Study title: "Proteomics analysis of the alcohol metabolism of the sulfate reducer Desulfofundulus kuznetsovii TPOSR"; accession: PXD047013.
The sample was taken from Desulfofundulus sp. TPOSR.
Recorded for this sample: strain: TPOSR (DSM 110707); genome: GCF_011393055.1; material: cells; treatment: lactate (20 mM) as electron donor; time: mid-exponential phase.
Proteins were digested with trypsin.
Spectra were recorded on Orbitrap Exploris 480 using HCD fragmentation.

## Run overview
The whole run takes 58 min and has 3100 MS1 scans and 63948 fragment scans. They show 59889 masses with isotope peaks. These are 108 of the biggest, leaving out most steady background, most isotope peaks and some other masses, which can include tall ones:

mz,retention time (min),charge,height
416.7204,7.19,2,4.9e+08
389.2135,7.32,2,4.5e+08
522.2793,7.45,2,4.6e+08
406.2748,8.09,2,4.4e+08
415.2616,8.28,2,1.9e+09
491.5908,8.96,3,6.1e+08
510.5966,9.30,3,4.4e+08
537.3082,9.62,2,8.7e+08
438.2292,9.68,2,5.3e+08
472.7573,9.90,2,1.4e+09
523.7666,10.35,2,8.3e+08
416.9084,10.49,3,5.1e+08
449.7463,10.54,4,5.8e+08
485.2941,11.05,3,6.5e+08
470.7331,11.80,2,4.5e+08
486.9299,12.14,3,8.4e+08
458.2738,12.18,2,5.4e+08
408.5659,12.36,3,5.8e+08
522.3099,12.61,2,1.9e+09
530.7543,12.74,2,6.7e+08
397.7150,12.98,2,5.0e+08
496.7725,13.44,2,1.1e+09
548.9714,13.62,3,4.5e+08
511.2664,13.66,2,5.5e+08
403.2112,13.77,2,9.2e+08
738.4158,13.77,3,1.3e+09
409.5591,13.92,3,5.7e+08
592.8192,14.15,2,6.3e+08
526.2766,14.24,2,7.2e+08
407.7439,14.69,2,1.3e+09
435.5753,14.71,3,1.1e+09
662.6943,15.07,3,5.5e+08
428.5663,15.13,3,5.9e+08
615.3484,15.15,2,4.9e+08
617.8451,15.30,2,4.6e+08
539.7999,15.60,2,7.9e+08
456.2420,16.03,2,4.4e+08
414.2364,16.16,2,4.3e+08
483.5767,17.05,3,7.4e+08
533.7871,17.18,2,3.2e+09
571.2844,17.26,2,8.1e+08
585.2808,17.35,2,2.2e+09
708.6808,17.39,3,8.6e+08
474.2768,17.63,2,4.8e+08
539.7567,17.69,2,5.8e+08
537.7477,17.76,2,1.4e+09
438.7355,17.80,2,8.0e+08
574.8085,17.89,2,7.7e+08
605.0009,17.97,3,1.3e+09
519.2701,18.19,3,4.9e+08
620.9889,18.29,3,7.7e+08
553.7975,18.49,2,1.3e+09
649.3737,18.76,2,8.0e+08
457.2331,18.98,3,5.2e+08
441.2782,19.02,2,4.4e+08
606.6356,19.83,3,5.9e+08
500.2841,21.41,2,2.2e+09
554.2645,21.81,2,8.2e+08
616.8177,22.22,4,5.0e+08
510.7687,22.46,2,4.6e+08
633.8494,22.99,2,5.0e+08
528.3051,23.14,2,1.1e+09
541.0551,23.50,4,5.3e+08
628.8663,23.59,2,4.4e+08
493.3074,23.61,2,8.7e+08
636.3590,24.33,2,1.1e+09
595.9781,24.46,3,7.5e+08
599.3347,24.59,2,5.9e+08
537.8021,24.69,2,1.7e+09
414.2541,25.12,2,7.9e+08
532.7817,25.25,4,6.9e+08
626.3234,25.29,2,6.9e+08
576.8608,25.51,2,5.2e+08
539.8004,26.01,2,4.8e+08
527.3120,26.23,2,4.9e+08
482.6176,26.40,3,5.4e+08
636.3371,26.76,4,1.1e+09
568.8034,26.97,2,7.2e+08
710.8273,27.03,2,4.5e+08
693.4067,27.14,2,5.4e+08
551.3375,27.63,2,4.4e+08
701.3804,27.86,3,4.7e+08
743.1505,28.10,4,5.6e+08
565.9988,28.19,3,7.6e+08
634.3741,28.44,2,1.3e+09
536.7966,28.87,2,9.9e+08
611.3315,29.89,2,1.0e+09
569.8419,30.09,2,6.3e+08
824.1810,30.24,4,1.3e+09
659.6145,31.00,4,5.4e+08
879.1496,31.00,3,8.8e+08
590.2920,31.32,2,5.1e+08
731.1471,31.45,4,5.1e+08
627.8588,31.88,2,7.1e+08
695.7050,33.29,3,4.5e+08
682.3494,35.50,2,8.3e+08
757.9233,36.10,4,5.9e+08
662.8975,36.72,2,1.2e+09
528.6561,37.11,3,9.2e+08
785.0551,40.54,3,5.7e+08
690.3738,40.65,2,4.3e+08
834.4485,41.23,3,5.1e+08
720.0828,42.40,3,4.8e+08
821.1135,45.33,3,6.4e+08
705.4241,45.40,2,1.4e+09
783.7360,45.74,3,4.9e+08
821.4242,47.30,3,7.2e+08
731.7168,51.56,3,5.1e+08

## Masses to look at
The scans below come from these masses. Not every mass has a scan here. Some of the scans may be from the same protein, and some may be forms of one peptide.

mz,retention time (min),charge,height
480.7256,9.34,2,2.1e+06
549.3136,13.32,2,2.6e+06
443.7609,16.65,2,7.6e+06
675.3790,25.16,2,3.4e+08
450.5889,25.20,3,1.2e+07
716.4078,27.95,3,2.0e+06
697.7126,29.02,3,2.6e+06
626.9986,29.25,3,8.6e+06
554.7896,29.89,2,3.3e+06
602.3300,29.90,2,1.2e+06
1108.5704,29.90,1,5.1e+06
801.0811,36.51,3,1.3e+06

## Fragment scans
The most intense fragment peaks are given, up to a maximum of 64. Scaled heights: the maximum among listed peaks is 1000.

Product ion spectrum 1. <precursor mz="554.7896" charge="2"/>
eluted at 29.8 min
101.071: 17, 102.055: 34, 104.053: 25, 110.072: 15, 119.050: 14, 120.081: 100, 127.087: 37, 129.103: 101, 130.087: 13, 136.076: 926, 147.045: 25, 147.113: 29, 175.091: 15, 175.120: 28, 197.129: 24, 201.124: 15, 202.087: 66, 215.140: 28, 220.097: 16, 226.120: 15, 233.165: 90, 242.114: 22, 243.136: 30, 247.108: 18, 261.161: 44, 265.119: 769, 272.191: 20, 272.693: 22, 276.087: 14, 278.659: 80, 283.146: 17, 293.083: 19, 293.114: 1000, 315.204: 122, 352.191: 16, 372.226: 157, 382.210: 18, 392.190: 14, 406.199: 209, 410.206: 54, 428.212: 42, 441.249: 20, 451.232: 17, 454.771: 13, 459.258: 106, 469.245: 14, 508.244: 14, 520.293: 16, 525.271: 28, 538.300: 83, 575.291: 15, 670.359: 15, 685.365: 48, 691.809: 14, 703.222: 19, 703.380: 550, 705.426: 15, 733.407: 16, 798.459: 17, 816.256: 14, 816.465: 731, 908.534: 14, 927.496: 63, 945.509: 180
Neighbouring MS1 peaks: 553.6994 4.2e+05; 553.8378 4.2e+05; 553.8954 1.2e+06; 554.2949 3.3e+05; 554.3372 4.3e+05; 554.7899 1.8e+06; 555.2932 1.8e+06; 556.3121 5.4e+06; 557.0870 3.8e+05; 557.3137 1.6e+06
Candidate: YELFPSGPAK
Match confidence: very high
Source protein: tRNA 2-thiouridine synthesizing protein E (SAMN02745219_00880, A0A1M6DA88, Desulfofundulus thermosubterraneus)
Ions assigned: 147.11 is y1, 315.20 is y3, 372.23 is y4, 459.26 is y5, 278.66 is y6 2+, 703.38 is y7, 352.19 is y7 2+, 816.47 is y8, 945.51 is y9, 293.11 is b2, 406.20 is b3, 129.10 is y1-H2O, 130.09 is y1-NH3, 201.12 is y2-NH3, 441.25 is y5-H2O, 538.30 is y6-H2O, 685.37 is y7-H2O, 798.46 is y8-H2O, 927.50 is y9-H2O, 265.12 is a2, 215.14 is internal-EL-CO, 226.12 is internal-GPA, 233.17 is internal-LF-CO, 242.11 is internal-PSG, 243.14 is internal-EL, 261.16 is internal-LF, 410.21 is internal-PSGPA, 102.06 is imm E, 120.08 is imm F, 136.08 is imm Y

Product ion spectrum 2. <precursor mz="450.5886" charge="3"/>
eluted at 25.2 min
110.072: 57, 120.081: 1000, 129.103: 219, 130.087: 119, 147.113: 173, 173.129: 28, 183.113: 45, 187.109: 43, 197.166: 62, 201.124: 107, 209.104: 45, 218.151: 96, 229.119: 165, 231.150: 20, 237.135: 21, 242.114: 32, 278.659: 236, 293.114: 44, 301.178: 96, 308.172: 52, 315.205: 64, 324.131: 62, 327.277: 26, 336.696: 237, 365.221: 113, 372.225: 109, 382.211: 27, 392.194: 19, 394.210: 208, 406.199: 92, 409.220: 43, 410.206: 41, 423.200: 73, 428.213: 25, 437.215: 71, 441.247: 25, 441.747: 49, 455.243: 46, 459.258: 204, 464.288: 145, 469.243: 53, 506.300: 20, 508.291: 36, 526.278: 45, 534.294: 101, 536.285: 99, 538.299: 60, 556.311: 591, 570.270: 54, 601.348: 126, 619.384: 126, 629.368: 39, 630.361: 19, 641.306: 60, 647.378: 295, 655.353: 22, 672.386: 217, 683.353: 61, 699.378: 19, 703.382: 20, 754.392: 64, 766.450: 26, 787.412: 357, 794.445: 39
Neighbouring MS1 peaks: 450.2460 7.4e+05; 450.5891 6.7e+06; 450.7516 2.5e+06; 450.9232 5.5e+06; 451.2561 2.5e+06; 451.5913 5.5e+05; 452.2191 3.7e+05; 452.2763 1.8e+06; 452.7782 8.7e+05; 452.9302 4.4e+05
Relative to scan 1, this peptide measures about 241.18 Da heavier. The peaks in common include that scan's y1, y3, y4, y5, y6 2+ and y7. Moved by the same mass: that scan's b2 to 534.29 (b4 here), b3 to 647.38 (b5 here).
Candidate: KIYELFPSGPAK
Match confidence: very high
Source protein: tRNA 2-thiouridine synthesizing protein E (SAMN02745219_00880, A0A1M6DA88, Desulfofundulus thermosubterraneus)
Ions assigned: 147.11 is y1, 218.15 is y2, 315.21 is y3, 372.23 is y4, 459.26 is y5, 556.31 is y6, 278.66 is y6 2+, 703.38 is y7, 534.29 is b4, 647.38 is b5, 794.45 is b6, 129.10 is y1-H2O, 130.09 is y1-NH3, 201.12 is y2-NH3, 441.25 is y5-H2O, 538.30 is y6-H2O, 629.37 is b5-H2O, 506.30 is a4, 619.38 is a5, 766.45 is a6, 242.11 is internal-PSG, 293.11 is internal-YE, 406.20 is internal-IYE, 410.21 is internal-PSGPA, 120.08 is imm F

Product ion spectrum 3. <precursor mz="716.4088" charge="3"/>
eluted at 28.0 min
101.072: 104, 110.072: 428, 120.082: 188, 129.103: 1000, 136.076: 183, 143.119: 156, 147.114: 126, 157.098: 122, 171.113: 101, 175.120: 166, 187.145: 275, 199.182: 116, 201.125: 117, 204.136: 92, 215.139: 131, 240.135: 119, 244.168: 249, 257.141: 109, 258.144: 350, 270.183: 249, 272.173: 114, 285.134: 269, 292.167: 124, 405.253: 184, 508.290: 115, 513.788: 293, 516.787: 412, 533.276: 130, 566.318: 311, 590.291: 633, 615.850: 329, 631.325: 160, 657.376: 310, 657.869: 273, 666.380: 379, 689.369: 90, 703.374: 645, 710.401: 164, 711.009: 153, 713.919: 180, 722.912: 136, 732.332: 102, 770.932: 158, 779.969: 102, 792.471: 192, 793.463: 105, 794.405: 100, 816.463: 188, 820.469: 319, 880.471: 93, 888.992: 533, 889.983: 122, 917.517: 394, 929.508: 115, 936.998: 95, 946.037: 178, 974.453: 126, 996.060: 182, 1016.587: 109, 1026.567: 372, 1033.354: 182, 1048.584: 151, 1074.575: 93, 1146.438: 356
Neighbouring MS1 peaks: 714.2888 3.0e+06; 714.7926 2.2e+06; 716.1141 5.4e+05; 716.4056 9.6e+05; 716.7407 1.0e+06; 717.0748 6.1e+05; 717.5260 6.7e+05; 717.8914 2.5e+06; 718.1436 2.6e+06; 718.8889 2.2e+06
Candidate: GVTLHVRPGDVVTIIGSNGAGK
Match confidence: very high
Source protein: Putative ABC transport system ATP-binding protein (SAMN02745219_02678, A0A1M6JRC8, Desulfofundulus thermosubterraneus)
Ions assigned: 147.11 is y1, 204.14 is y2, 533.28 is y6, 590.29 is y7, 703.37 is y8, 816.46 is y9, 917.52 is y10, 1016.59 is y11, 770.93 is y16 2+, 820.47 is y17 2+, 888.99 is y18 2+, 996.06 is y20 2+, 157.10 is b2, 258.14 is b3, 508.29 is b5, 516.79 is b10 2+, 566.32 is b11 2+, 615.85 is b12 2+, 666.38 is b13 2+, 722.91 is b14 2+, 880.47 is y18-NH3 2+, 240.14 is b3-H2O, 657.38 is b13-H2O 2+, 657.87 is b13-NH3 2+, 713.92 is b14-H2O 2+, 129.10 is a2, 710.40 is p-H2O 3+, 143.12 is internal-IG-CO, 171.11 is internal-IG, 187.15 is internal-TL-CO, 201.13 is internal-VT, 215.14 is internal-TL, 110.07 is imm H

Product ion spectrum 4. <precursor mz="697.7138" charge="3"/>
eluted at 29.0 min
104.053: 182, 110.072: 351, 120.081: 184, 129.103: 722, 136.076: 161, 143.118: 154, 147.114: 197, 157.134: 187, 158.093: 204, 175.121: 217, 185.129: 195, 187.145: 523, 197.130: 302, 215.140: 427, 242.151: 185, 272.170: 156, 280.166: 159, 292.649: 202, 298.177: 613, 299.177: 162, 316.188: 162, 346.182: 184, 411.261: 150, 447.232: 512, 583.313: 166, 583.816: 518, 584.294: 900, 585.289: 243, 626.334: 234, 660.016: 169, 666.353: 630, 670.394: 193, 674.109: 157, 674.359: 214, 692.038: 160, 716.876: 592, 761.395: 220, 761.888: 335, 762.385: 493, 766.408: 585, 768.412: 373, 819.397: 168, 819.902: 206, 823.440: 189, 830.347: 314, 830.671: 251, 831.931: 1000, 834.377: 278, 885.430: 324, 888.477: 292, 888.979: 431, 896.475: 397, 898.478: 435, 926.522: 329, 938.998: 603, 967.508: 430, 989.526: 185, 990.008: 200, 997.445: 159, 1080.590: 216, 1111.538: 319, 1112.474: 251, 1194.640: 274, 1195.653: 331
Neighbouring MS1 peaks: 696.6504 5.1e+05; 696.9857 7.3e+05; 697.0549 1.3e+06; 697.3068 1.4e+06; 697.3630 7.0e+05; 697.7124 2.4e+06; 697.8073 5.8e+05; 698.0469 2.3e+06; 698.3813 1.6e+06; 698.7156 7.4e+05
Candidate: LTTLMVTHNLAQALHTGNR
Match confidence: very high
Source protein: Putative ABC transport system ATP-binding protein (SAMN02745219_02678, A0A1M6JRC8, Desulfofundulus thermosubterraneus)
Ions assigned: 175.12 is y1, 346.18 is y3, 447.23 is y4, 584.29 is y5, 292.65 is y5 2+, 768.41 is y7, 896.48 is y8, 967.51 is y9, 1080.59 is y10, 1194.64 is y11, 666.35 is y12 2+, 716.88 is y13 2+, 766.41 is y14 2+, 831.93 is y15 2+, 888.48 is y16 2+, 939.00 is y17 2+, 626.33 is y17 3+, 989.53 is y18 2+, 660.02 is y18 3+, 215.14 is b2, 316.19 is b3, 1195.65 is b11, 158.09 is y1-NH3, 197.13 is b2-H2O, 298.18 is b3-H2O, 411.26 is b4-H2O, 187.15 is a2, 692.04 is p-NH3 3+, 157.13 is internal-LA-CO, 185.13 is internal-LA, 104.05 is imm M, 110.07 is imm H, 888.98 is y16 2+ M+1

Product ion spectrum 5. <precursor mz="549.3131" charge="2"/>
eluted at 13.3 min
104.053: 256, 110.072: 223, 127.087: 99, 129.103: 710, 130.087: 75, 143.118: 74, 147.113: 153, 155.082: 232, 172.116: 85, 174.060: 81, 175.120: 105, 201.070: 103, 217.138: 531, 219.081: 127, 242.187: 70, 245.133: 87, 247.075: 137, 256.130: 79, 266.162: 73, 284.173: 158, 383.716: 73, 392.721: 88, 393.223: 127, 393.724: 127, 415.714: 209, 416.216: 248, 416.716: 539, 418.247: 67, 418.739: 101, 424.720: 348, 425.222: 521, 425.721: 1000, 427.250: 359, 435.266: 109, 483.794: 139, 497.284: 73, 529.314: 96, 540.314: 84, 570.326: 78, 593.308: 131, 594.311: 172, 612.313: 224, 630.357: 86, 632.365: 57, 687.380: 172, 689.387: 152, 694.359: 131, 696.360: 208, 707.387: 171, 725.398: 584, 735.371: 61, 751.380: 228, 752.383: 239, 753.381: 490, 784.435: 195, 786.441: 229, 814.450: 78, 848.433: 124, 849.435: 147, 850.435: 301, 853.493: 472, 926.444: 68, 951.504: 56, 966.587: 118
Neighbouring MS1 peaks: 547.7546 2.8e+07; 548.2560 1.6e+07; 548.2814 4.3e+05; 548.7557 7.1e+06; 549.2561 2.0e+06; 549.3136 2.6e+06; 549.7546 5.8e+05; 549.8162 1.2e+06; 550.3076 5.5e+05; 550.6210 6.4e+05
Candidate: MLKLDNVHK
Match confidence: very high
Source protein: Putative ABC transport system ATP-binding protein (SAMN02745219_02678, A0A1M6JRC8, Desulfofundulus thermosubterraneus)
Ions assigned: 147.11 is y1, 284.17 is y2, 497.28 is y4, 612.31 is y5, 725.40 is y6, 853.49 is y7, 427.25 is y7 2+, 483.79 is y8 2+, 245.13 is b2, 814.45 is b7, 951.50 is b8, 129.10 is y1-H2O, 130.09 is y1-NH3, 266.16 is y2-H2O, 707.39 is y6-H2O, 418.25 is y7-H2O 2+, 418.74 is y7-NH3 2+, 217.14 is a2, 104.05 is imm M, 110.07 is imm H

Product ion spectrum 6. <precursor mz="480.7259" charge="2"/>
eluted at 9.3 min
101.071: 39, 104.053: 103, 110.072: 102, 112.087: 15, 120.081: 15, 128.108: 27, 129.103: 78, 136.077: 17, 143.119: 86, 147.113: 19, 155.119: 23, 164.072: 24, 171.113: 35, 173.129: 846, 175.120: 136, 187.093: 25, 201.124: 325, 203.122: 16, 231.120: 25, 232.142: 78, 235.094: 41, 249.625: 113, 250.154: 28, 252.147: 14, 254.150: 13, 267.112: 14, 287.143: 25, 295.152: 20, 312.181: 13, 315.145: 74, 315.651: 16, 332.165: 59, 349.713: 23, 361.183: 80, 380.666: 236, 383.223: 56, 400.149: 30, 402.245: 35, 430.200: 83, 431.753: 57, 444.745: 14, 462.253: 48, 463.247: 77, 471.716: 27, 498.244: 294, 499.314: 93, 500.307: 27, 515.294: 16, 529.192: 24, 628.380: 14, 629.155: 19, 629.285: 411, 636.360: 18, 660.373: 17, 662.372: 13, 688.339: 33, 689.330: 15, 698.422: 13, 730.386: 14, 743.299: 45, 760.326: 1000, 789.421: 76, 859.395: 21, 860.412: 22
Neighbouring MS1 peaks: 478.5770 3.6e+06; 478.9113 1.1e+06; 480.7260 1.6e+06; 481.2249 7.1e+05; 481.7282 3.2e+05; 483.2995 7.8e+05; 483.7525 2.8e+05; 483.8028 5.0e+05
Candidate: TVMMHEGR
Match confidence: very high
Source protein: Putative ABC transport system ATP-binding protein (SAMN02745219_02678, A0A1M6JRC8, Desulfofundulus thermosubterraneus)
Ions assigned: 175.12 is y1, 232.14 is y2, 361.18 is y3, 498.24 is y4, 249.63 is y4 2+, 629.29 is y5, 315.15 is y5 2+, 760.33 is y6, 380.67 is y6 2+, 859.40 is y7, 430.20 is y7 2+, 201.12 is b2, 332.17 is b3, 743.30 is y6-NH3, 173.13 is a2, 471.72 is p-H2O 2+, 267.11 is internal-HE, 400.15 is internal-MMH, 529.19 is internal-MMHE, 104.05 is imm M, 110.07 is imm H, 112.09 is imm R-NH3

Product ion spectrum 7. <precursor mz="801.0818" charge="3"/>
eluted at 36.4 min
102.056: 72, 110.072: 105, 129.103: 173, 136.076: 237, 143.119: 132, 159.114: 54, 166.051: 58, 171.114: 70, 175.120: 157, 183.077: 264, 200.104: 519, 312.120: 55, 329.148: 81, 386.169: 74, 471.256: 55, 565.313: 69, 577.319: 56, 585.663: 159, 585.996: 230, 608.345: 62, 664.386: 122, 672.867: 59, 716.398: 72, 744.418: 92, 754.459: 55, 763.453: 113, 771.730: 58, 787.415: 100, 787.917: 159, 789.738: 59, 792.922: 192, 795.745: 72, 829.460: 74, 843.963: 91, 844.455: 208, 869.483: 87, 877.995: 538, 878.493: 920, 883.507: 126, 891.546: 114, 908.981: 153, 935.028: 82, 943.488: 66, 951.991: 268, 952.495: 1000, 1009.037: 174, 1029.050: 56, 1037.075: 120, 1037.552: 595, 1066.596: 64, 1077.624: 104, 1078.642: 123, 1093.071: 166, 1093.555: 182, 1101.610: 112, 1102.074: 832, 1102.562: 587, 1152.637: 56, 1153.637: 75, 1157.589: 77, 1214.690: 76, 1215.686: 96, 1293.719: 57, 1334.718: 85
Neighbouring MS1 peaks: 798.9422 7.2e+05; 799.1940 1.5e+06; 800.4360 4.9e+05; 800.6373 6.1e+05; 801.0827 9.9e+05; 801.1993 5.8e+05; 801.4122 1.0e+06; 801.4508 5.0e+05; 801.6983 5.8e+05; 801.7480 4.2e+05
Candidate: AQEGISELTEEHWKVVNYLR
Match confidence: very high
Source protein: tRNA 2-thiouridine synthesizing protein E (SAMN02745219_00880, A0A1M6DA88, Desulfofundulus thermosubterraneus)
Ions assigned: 175.12 is y1, 565.31 is y4, 664.39 is y5, 763.45 is y6, 891.55 is y7, 1077.62 is y8, 1214.69 is y9, 787.42 is y12 2+, 843.96 is y13 2+, 951.99 is y15 2+, 200.10 is b2, 329.15 is b3, 386.17 is b4, 943.49 is y15-NH3 2+, 1093.07 is y18-NH3 2+, 183.08 is b2-NH3, 312.12 is b3-NH3, 102.06 is imm E, 110.07 is imm H, 136.08 is imm Y, 787.92 is y12 2+ M+1, 1215.69 is y9 M+1

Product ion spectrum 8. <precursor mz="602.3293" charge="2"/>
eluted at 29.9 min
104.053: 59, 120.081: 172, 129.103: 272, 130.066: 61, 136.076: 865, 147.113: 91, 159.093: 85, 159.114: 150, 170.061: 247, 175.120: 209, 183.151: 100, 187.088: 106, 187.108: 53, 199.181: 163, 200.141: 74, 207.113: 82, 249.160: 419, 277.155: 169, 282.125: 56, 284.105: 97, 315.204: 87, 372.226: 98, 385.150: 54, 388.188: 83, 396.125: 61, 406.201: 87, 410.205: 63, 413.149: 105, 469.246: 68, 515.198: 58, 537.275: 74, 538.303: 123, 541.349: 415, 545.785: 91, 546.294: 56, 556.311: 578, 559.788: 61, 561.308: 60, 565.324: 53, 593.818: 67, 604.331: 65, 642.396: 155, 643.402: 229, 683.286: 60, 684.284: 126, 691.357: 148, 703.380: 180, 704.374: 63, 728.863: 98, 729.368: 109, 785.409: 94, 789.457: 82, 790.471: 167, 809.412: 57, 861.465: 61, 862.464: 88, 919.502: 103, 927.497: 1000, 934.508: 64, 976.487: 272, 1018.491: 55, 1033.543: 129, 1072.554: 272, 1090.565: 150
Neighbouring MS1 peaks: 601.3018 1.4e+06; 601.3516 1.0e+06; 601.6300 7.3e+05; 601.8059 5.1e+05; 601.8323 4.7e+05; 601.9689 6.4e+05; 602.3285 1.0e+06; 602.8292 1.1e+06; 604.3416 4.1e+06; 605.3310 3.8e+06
Relative to scan 1, the neutral mass is about 95.08 Da heavier. The two peak together, so the shorter may have broken off the longer in the ion source. Shared peaks include that scan's y1, y3, y4 and y7. Moved by the same mass: scan 1's b2 to 388.19 (b3 here).
Candidate: IYE(-h2o)LFPSGPAK
Match confidence: high
Source protein: tRNA 2-thiouridine synthesizing protein E (SAMN02745219_00880, A0A1M6DA88, Desulfofundulus thermosubterraneus)
Ions assigned: 147.11 is y1, 315.20 is y3, 372.23 is y4, 556.31 is y6, 703.38 is y7, 927.50 is y9, 1090.57 is y10, 545.79 is y10 2+, 277.16 is b2, 388.19 is b3, 129.10 is y1-H2O, 200.14 is y2-H2O, 538.30 is y6-H2O, 1072.55 is y10-H2O, 537.28 is y10-NH3 2+, 249.16 is a2, 593.82 is p-NH3 2+, 410.21 is internal-PSGPA, 469.25 is internal-E(-h2o)LFP, 120.08 is imm F, 136.08 is imm Y

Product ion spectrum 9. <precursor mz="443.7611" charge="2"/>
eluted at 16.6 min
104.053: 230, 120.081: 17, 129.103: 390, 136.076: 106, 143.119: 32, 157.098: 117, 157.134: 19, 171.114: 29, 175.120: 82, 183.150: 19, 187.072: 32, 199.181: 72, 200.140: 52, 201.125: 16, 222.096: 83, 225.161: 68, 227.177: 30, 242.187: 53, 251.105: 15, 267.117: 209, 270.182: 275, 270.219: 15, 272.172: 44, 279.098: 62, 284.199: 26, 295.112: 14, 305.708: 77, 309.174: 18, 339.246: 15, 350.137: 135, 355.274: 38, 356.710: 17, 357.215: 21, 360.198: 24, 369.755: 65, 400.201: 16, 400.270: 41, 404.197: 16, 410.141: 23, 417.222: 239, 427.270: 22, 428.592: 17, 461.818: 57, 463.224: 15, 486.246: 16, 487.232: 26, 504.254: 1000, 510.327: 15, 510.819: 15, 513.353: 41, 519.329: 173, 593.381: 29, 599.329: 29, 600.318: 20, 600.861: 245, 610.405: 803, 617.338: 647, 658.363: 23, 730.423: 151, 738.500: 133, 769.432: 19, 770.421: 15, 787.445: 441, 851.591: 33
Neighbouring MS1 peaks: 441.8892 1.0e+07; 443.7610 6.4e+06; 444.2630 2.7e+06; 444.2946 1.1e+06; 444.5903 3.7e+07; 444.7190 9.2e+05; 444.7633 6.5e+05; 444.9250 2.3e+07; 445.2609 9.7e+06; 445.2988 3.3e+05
Candidate: VGLLSGGQR
Match confidence: very high
Source protein: Putative ABC transport system ATP-binding protein (SAMN02745219_02678, A0A1M6JRC8, Desulfofundulus thermosubterraneus)
Ions assigned: 175.12 is y1, 360.20 is y3, 417.22 is y4, 504.25 is y5, 617.34 is y6, 309.17 is y6 2+, 730.42 is y7, 787.45 is y8, 157.10 is b2, 270.18 is b3, 486.25 is y5-H2O, 487.23 is y5-NH3, 599.33 is y6-H2O, 600.32 is y6-NH3, 356.71 is y7-H2O 2+, 769.43 is y8-H2O, 770.42 is y8-NH3, 129.10 is a2, 242.19 is a3, 143.12 is internal-GL-CO, 171.11 is internal-GL, 199.18 is internal-LL-CO, 201.13 is internal-LS, 227.18 is internal-LL, 284.20 is internal-GLL
Likely interfering peptide: MYDALKPIKPR/3 at m/z 444.59, with 272.17 is y2, 295.11 is b2, 400.27 is y3, 410.14 is b3, 513.35 is y4, 610.41 is y5, 738.50 is y6, 851.59 is y7

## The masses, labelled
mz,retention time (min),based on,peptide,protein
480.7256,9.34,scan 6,TVMMHEGR,Putative ABC transport system ATP-binding protein (A0A1M6JRC8)
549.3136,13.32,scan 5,MLKLDNVHK,Putative ABC transport system ATP-binding protein (A0A1M6JRC8)
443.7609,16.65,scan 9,VGLLSGGQR,Putative ABC transport system ATP-binding protein (A0A1M6JRC8)
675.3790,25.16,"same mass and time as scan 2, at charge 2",KIYELFPSGPAK,tRNA 2-thiouridine synthesizing protein E (A0A1M6DA88)
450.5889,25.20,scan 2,KIYELFPSGPAK,tRNA 2-thiouridine synthesizing protein E (A0A1M6DA88)
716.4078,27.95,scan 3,GVTLHVRPGDVVTIIGSNGAGK,Putative ABC transport system ATP-binding protein (A0A1M6JRC8)
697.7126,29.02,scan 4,LTTLMVTHNLAQALHTGNR,Putative ABC transport system ATP-binding protein (A0A1M6JRC8)
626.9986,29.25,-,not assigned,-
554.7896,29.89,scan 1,YELFPSGPAK,tRNA 2-thiouridine synthesizing protein E (A0A1M6DA88)
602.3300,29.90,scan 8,IYE(-h2o)LFPSGPAK,tRNA 2-thiouridine synthesizing protein E (A0A1M6DA88)
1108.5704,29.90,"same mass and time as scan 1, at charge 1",YELFPSGPAK,tRNA 2-thiouridine synthesizing protein E (A0A1M6DA88)
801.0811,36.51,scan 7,AQEGISELTEEHWKVVNYLR,tRNA 2-thiouridine synthesizing protein E (A0A1M6DA88)

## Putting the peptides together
- Scans 1, 2, 7 and 8: 4 peptides of tRNA 2-thiouridine synthesizing protein E (SAMN02745219_00880, A0A1M6DA88, Desulfofundulus thermosubterraneus). These scans cover residues 35-54 and 79-90 of its 105 residues.
- Scans 3, 4, 5, 6 and 9: 5 peptides of Putative ABC transport system ATP-binding protein (SAMN02745219_02678, A0A1M6JRC8, Desulfofundulus thermosubterraneus). These scans cover residues 1-9, 24-45, 146-154 and 200-226 of its 266 residues.